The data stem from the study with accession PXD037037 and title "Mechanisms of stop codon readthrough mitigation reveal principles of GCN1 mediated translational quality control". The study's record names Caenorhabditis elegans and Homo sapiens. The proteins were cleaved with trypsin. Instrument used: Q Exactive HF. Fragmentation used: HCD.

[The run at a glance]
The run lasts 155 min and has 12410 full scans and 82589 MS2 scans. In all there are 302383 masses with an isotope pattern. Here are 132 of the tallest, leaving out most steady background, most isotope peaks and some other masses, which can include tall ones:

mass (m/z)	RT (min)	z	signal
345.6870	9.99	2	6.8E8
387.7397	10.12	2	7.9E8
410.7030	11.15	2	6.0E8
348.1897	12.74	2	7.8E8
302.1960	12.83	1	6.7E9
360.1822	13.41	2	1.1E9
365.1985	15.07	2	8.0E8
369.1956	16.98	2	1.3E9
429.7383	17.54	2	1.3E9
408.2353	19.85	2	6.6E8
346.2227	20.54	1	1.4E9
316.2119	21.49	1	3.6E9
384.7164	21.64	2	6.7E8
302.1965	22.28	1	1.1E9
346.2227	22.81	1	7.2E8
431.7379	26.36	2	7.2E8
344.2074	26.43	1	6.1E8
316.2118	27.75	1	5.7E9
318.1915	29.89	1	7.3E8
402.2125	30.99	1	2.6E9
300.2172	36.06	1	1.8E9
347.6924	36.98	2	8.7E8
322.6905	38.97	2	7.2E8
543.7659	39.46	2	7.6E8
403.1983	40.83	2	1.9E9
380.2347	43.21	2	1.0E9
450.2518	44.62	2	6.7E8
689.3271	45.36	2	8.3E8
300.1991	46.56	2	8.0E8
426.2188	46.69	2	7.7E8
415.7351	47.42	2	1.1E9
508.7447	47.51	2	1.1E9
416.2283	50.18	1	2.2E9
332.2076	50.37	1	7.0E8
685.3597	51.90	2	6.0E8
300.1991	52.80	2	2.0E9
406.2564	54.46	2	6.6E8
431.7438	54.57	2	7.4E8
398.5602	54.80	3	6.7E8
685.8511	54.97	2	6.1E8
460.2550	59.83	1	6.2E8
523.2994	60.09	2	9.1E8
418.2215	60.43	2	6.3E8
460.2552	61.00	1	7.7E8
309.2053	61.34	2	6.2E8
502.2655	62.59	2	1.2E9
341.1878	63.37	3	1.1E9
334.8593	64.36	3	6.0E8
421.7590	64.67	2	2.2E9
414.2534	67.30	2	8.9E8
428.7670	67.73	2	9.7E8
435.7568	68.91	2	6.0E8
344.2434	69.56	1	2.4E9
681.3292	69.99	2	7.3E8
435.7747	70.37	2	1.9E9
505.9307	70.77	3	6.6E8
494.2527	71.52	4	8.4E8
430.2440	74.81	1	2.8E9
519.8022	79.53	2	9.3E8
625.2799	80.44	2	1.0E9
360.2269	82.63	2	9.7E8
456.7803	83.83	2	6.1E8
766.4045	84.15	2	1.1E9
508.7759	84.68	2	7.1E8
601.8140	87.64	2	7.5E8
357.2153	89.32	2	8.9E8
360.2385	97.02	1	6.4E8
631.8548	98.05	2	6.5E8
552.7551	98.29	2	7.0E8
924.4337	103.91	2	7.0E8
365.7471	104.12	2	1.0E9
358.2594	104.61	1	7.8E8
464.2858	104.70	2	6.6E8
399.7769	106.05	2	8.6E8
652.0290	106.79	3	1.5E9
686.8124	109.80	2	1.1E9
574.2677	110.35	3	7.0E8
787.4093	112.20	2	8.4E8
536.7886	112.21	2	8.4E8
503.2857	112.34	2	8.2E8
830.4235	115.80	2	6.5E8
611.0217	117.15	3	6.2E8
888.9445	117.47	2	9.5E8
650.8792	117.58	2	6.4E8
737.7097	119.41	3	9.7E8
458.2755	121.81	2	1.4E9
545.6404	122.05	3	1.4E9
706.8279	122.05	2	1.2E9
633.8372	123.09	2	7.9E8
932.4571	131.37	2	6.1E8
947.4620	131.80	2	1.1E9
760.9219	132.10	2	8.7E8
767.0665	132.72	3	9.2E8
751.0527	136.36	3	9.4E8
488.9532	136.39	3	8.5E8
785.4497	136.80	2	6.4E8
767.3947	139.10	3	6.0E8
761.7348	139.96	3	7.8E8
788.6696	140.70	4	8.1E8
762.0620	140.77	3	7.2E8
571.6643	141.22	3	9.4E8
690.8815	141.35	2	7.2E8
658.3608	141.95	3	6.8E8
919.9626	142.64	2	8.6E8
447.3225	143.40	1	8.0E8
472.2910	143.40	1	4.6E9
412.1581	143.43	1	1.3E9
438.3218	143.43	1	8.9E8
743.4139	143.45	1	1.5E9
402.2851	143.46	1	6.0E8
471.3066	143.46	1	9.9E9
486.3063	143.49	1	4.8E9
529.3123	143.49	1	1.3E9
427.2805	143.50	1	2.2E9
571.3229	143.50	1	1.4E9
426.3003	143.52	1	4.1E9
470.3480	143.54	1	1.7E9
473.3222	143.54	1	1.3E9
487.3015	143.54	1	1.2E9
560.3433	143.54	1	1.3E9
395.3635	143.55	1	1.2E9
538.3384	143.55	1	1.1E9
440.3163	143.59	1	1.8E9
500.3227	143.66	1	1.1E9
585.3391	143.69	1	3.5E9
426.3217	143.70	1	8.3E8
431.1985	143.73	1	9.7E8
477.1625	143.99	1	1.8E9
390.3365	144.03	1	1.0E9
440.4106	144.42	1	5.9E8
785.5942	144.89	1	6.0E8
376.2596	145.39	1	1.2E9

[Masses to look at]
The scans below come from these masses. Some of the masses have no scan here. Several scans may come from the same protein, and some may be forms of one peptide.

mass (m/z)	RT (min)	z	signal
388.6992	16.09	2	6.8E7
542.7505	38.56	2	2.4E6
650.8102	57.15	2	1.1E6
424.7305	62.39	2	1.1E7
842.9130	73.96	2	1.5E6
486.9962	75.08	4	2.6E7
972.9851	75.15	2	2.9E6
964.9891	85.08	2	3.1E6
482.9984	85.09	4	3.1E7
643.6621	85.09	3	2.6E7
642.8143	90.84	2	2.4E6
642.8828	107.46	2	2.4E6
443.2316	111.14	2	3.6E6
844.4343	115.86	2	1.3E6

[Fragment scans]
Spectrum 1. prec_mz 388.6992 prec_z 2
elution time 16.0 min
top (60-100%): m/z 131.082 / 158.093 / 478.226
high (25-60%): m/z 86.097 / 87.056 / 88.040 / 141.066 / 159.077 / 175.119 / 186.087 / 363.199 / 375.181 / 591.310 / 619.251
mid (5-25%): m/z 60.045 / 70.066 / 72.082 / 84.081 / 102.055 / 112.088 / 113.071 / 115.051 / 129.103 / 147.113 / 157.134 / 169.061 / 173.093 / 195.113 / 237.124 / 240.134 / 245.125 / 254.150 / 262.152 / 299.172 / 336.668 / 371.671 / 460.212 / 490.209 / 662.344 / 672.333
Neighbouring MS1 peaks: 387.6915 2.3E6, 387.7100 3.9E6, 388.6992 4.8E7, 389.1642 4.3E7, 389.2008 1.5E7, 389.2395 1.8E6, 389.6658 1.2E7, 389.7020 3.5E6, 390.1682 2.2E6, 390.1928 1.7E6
Ions assigned: 175.119 (y1 +R), 262.152 (y2 +S), 363.199 (y3 +T), 478.226 (y4 +D), 591.310 (y5 +L), 662.344 (y6 +A), 186.087 (b2 +NA), 299.172 (b3 +L), 245.125 (y2-NH3), 460.212 (y4-H2O), 169.061 (b2-NH3), 87.056 (a1), 158.093 (a2), 60.045 (Imm-S), 86.097 (Imm-L/I), 88.040 (Imm-D), 112.088 (Imm-R-NH3)
Proposed peptide: NALDTSR
Match confidence: 0.99
Source protein: Eukaryotic initiation factor 4A (inf-1, P27639)

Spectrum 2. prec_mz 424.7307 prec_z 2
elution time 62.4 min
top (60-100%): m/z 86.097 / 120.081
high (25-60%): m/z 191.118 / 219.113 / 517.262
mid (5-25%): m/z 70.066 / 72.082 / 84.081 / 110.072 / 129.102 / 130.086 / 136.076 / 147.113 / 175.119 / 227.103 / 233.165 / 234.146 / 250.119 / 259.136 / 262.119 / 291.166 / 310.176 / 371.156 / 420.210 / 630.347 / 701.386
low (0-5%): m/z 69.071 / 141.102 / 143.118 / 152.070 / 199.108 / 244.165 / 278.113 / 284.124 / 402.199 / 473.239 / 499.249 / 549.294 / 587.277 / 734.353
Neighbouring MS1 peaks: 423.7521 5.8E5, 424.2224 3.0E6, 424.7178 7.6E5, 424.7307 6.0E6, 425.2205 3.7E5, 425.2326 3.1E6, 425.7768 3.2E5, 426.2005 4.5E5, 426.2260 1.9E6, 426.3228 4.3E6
Ions assigned: 147.113 (y1 +K), 234.146 (y2 +S), 291.166 (y3 +G), 420.210 (y4 +E), 517.262 (y5 +P), 259.136 (y5++), 630.347 (y6 +L), 701.386 (y7 +A), 219.113 (b2 +FA), 129.102 (y1-H2O), 130.086 (y1-NH3), 402.199 (y4-H2O), 499.249 (y5-H2O), 191.118 (a2), 199.108 (int. PE-CO), 227.103 (int. PE), 284.124 (int. PEG), 371.156 (int. PEGS), 70.066 (Imm-P), 84.081 (Imm-K-NH3), 86.097 (Imm-L/I), 120.081 (Imm-F)
Proposed peptide: FALPEGSK
Match confidence: 0.99
Source protein: Activating signal cointegrator 1 complex subunit 3 (CELE_Y54E2A.4, Q9XWI1)

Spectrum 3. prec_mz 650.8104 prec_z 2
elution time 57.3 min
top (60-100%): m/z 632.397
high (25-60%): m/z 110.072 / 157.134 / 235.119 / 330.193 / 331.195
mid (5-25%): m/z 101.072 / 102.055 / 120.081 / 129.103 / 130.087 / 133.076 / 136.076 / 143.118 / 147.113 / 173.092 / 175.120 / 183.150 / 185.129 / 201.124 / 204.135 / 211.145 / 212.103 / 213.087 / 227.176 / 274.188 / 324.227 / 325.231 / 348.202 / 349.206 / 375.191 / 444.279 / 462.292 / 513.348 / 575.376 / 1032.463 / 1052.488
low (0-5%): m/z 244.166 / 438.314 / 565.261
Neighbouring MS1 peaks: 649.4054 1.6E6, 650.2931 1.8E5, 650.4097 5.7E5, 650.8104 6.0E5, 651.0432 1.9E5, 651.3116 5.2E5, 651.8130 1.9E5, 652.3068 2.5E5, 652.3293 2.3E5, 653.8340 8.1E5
Ions assigned: 147.113 (y1 +K), 204.135 (y2 +G), 185.129 (b2 +AL), 129.103 (y1-H2O), 130.087 (y1-NH3), 1052.488 (y10-CH4SO), 157.134 (a2), 102.055 (Imm-E), 120.081 (Imm-F)
Proposed peptide: ALATEM[Oxidation]TESFGK
Match confidence: 0.90
Source protein: Activating signal cointegrator 1 complex subunit 3 (CELE_Y54E2A.4, Q9XWI1)

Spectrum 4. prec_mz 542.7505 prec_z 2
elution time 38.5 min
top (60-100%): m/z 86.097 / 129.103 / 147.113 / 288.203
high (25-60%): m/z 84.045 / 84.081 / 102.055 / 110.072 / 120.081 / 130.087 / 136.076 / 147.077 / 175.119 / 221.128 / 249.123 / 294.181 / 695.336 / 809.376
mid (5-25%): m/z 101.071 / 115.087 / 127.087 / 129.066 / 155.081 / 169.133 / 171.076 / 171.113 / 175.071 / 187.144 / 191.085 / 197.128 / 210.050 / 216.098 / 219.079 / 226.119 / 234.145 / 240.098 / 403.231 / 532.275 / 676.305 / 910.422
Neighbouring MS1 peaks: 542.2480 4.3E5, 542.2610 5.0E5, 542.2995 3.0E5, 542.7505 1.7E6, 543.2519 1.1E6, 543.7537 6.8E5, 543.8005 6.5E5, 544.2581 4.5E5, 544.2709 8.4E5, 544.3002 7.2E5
Ions assigned: 175.119 (y1 +R), 288.203 (y2 +I), 403.231 (y3 +D), 532.275 (y4 +E), 695.336 (y5 +Y), 809.376 (y6 +N), 910.422 (y7 +T), 175.071 (b2 +SS), 147.077 (a2), 84.045 (Imm-E-H2O), 86.097 (Imm-L/I), 102.055 (Imm-E), 136.076 (Imm-Y)
Proposed peptide: SSTNYEDIR
Match confidence: 0.99
Source protein: OCIA domain-containing protein (CELE_F48C1.6, O01572)

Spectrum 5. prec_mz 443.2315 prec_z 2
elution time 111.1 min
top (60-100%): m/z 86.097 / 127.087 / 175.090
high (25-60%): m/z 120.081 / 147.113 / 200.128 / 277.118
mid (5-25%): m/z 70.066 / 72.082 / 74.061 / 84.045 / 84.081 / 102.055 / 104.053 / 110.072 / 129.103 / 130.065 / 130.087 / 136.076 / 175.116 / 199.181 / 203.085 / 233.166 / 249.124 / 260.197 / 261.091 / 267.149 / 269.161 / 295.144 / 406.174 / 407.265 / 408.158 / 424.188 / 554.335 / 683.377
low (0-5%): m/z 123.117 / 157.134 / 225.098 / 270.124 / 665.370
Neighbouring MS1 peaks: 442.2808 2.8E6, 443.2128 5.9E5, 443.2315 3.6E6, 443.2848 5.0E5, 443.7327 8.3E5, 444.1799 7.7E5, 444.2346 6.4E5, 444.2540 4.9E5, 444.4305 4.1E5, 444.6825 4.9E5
Ions assigned: 147.113 (y1 +K), 260.197 (y2 +I), 407.265 (y3 +F), 554.335 (y4 +F), 683.377 (y5 +E), 203.085 (b2 +AM), 129.103 (y1-H2O), 130.087 (y1-NH3), 269.161 (y4-NH3++), 665.370 (y5-H2O), 175.090 (a2), 249.124 (int. EF-CO), 261.091 (int. ME), 267.149 (int. FF-CO), 277.118 (int. EF), 295.144 (int. FF), 406.174 (int. EFF-H2O), 408.158 (int. MEF), 424.188 (int. EFF), 84.045 (Imm-E-H2O), 84.081 (Imm-K-NH3), 86.097 (Imm-L/I), 102.055 (Imm-E), 104.053 (Imm-M), 120.081 (Imm-F)
Proposed peptide: AMEFFIK
Match confidence: 0.99
Source protein: Protein NATD1 (CELE_ZK1098.11, G5EE42)

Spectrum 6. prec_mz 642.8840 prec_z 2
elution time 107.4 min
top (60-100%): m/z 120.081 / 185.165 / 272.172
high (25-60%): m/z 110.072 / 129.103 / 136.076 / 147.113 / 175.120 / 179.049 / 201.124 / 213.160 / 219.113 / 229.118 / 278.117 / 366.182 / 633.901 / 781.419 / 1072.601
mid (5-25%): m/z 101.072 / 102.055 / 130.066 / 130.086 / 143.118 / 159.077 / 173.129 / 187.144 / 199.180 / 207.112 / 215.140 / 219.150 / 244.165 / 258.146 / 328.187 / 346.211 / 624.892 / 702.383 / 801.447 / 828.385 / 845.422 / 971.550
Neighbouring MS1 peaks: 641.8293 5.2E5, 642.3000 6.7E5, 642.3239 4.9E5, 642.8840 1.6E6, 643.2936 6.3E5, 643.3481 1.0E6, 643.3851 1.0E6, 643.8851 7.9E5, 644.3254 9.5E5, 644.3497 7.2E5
Ions assigned: 147.113 (y1 +K), 346.211 (y3 +AQ), 702.383 (y6 +DQL), 801.447 (y7 +V), 971.550 (y9 +GL), 1072.601 (y10 +T), 213.160 (b2 +IV), 129.103 (y1-H2O), 130.086 (y1-NH3), 258.146 (y2-NH3), 185.165 (a2), 328.187 (int. LVD), 101.072 (Imm-Q)
Proposed peptide: IVTGLVDQLAQK
Match confidence: 0.99
Source protein: Sugar phosphate phosphatase (CELE_F31D4.2, O45417)

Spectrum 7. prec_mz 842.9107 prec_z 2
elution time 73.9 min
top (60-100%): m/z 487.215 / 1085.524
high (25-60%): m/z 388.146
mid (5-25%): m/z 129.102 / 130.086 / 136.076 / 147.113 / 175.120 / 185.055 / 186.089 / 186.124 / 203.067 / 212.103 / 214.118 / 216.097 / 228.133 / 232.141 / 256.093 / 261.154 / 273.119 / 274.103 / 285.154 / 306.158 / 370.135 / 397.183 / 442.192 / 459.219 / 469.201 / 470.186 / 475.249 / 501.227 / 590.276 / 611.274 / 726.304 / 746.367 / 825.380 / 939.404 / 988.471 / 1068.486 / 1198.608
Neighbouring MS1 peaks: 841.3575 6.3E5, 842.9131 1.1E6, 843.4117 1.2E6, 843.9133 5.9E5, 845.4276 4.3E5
Ions assigned: 147.113 (y1 +K), 261.154 (y2 +N), 475.249 (y4 +DV), 590.276 (y5 +D), 746.367 (y7 +GV), 988.471 (y9 +NQ), 1085.524 (y10 +P), 1198.608 (y11 +I), 203.067 (b2 +DS), 274.103 (b3 +A), 388.146 (b4 +N), 487.215 (b5 +V), 129.102 (y1-H2O), 130.086 (y1-NH3), 1068.486 (y10-NH3), 185.055 (b2-H2O), 256.093 (b3-H2O), 370.135 (b4-H2O), 469.201 (b5-H2O), 470.186 (b5-NH3), 459.219 (a5), 186.089 (int. AN), 186.124 (int. NV-CO), 212.103 (int. PN), 214.118 (int. NV), 273.119 (int. SAN), 285.154 (int. ANV), 397.183 (int. PNQG), 611.274 (int. PNQGVD)
Proposed peptide: DSANVIPNQGVDDVNK
Match confidence: 0.99
Source protein: Leucine-rich repeat flightless-interacting protein 2 (flap-1, Q8MQ17)

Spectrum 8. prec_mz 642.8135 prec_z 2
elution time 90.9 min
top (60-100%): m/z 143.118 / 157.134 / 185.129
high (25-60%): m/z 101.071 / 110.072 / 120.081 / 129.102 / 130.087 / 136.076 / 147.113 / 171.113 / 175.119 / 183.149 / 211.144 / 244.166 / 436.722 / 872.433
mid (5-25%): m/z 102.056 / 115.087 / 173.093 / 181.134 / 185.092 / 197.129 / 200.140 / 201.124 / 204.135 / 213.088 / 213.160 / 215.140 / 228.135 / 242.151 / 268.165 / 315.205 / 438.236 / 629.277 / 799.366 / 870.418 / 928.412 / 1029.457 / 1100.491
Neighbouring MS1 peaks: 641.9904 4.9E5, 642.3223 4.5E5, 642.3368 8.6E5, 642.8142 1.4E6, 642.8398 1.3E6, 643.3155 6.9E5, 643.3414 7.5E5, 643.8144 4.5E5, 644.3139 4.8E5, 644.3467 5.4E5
Relative to scan 3, the neutral mass is about 15.99 Da lighter. Shared peaks include that scan's b2, y1 and y2.
Ions assigned: 147.113 (y1 +K), 204.135 (y2 +G), 438.236 (y4 +SF), 799.366 (y7 +MTE), 928.412 (y8 +E), 1029.457 (y9 +T), 1100.491 (y10 +A), 185.129 (b2 +AL), 129.102 (y1-H2O), 130.087 (y1-NH3), 157.134 (a2), 102.056 (Imm-E), 120.081 (Imm-F)
Proposed peptide: ALATEMTESFGK
Match confidence: 0.99
Source protein: Activating signal cointegrator 1 complex subunit 3 (CELE_Y54E2A.4, Q9XWI1)

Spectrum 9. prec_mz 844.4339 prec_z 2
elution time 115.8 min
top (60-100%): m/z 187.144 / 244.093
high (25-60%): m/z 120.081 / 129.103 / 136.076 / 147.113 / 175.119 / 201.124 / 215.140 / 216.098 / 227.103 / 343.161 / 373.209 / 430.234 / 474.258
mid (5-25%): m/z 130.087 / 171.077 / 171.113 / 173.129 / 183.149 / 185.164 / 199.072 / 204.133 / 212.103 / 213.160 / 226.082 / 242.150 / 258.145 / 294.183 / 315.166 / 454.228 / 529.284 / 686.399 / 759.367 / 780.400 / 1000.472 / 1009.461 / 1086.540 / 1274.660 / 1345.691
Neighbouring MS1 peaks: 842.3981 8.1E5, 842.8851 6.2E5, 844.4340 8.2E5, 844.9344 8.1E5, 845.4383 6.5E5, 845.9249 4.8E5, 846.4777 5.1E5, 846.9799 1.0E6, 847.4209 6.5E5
Ions assigned: 147.113 (y1 +K), 373.209 (y3 +PE), 474.258 (y4 +T), 686.399 (y6 +VL), 1274.660 (y11), 1345.691 (y12 +A), 244.093 (b2 +NE), 343.161 (b3 +V), 129.103 (y1-H2O), 130.087 (y1-NH3), 258.145 (y2-H2O), 226.082 (b2-H2O), 216.098 (a2), 315.166 (a3), 171.113 (int. VA), 185.164 (int. LV-CO), 187.144 (int. LT-CO), 213.160 (int. LV), 215.140 (int. LT), 227.103 (int. PE)
Proposed peptide: NEVADTQMLVLTPEK
Match confidence: 0.99
Source protein: Activating signal cointegrator 1 complex subunit 3 (CELE_Y54E2A.4, Q9XWI1)

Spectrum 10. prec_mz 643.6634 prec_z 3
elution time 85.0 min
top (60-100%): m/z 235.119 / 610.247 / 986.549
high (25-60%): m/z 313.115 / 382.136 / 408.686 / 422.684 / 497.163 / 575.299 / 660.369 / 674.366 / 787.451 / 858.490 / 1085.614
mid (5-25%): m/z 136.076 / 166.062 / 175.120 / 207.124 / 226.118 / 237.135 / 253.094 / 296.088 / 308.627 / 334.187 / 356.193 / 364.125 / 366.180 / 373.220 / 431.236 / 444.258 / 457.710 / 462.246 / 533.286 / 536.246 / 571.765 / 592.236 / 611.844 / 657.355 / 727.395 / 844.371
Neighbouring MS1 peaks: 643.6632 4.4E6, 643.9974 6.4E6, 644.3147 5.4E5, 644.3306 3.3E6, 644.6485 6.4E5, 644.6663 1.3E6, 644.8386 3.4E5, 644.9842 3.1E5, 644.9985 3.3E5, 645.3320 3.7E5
Ions assigned: 175.120 (y1 +R), 373.220 (y3 +PT), 444.258 (y4 +A), 575.299 (y5 +M), 674.366 (y6 +V), 787.451 (y7 +L), 858.490 (y8 +A), 986.549 (y9 +Q), 1085.614 (y10 +V), 611.844 (y11++ +H), 660.369 (y12++ +P), 366.180 (b3 +IDH), 610.247 (b5 +ED), 844.371 (b7 +PH), 422.684 (b7++), 536.246 (b9++ +VQ), 571.765 (b10++ +A), 356.193 (y3-NH3), 592.236 (b5-H2O), 207.124 (int. PH-CO), 235.119 (int. PH), 237.135 (int. HV), 253.094 (int. DH), 334.187 (int. PHV), 364.125 (int. DHE-H2O), 382.136 (int. DHE), 462.246 (int. PHVQ), 497.163 (int. DHED), 533.286 (int. PHVQA)
Proposed peptide: IDHEDPHVQALVMAPTR
Match confidence: 0.99
Source protein: Eukaryotic initiation factor 4A (inf-1, P27639)

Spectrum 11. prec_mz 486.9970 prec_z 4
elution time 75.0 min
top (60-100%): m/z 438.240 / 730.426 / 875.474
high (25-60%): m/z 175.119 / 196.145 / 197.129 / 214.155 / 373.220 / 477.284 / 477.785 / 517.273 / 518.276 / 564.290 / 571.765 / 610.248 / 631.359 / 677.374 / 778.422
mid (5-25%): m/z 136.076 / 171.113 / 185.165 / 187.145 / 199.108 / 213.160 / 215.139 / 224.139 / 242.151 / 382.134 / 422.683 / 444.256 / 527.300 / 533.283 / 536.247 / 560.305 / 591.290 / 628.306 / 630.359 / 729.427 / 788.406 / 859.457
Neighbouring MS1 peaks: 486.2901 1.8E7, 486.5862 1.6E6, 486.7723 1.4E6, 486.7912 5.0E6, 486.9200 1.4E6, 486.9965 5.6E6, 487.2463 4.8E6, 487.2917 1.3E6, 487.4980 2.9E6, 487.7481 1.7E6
Against scan 10, the neutral mass is about 15.99 Da heavier. Shared peaks include that scan's b5, b7++, b9++, b10++, y1, y3 and y4. Moved by the same mass: scan 10's y5 to 591.290.
Ions assigned: 175.119 (y1 +R), 373.220 (y3 +PT), 444.256 (y4 +A), 591.290 (y5 +M[Oxidation]), 610.248 (b5), 422.683 (b7++ +PH), 536.247 (b9++ +VQ), 571.765 (b10++ +A), 628.306 (b11++ +L)
Proposed peptide: IDHEDPHVQALVM[Oxidation]APTR
Match confidence: 0.99
Source protein: Eukaryotic initiation factor 4A (inf-1, P27639)

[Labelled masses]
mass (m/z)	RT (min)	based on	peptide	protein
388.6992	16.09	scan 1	NALDTSR	inf-1
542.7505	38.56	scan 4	SSTNYEDIR	OCIA domain-containing protein (O01572)
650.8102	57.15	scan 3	ALATEM[Oxidation]TESFGK	Activating signal cointegrator 1 complex subunit 3 (Q9XWI1)
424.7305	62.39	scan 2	FALPEGSK	Activating signal cointegrator 1 complex subunit 3 (Q9XWI1)
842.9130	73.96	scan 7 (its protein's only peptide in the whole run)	DSANVIPNQGVDDVNK	flap-1 (rests on one peptide)
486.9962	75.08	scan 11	IDHEDPHVQALVM[Oxidation]APTR	inf-1
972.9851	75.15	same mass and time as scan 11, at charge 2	IDHEDPHVQALVM[Oxidation]APTR	inf-1
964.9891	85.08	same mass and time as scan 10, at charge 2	IDHEDPHVQALVMAPTR	inf-1
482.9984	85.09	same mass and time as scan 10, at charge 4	IDHEDPHVQALVMAPTR	inf-1
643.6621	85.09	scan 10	IDHEDPHVQALVMAPTR	inf-1
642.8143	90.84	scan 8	ALATEMTESFGK	Activating signal cointegrator 1 complex subunit 3 (Q9XWI1)
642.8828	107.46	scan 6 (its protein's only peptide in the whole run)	IVTGLVDQLAQK	Sugar phosphate phosphatase (O45417) (rests on one peptide)
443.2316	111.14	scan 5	AMEFFIK	Protein NATD1 (G5EE42)
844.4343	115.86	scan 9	NEVADTQMLVLTPEK	Activating signal cointegrator 1 complex subunit 3 (Q9XWI1)

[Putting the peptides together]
- Scans 1, 10 and 11: 2 peptides of Eukaryotic initiation factor 4A (inf-1, P27639). These scans cover residues 91-107 and 165-171 of its 402 residues.
- Scans 2, 3, 8 and 9: 3 peptides of Activating signal cointegrator 1 complex subunit 3 (CELE_Y54E2A.4, Q9XWI1). These scans cover residues 260-267, 377-388 and 409-423 of its 2017 residues.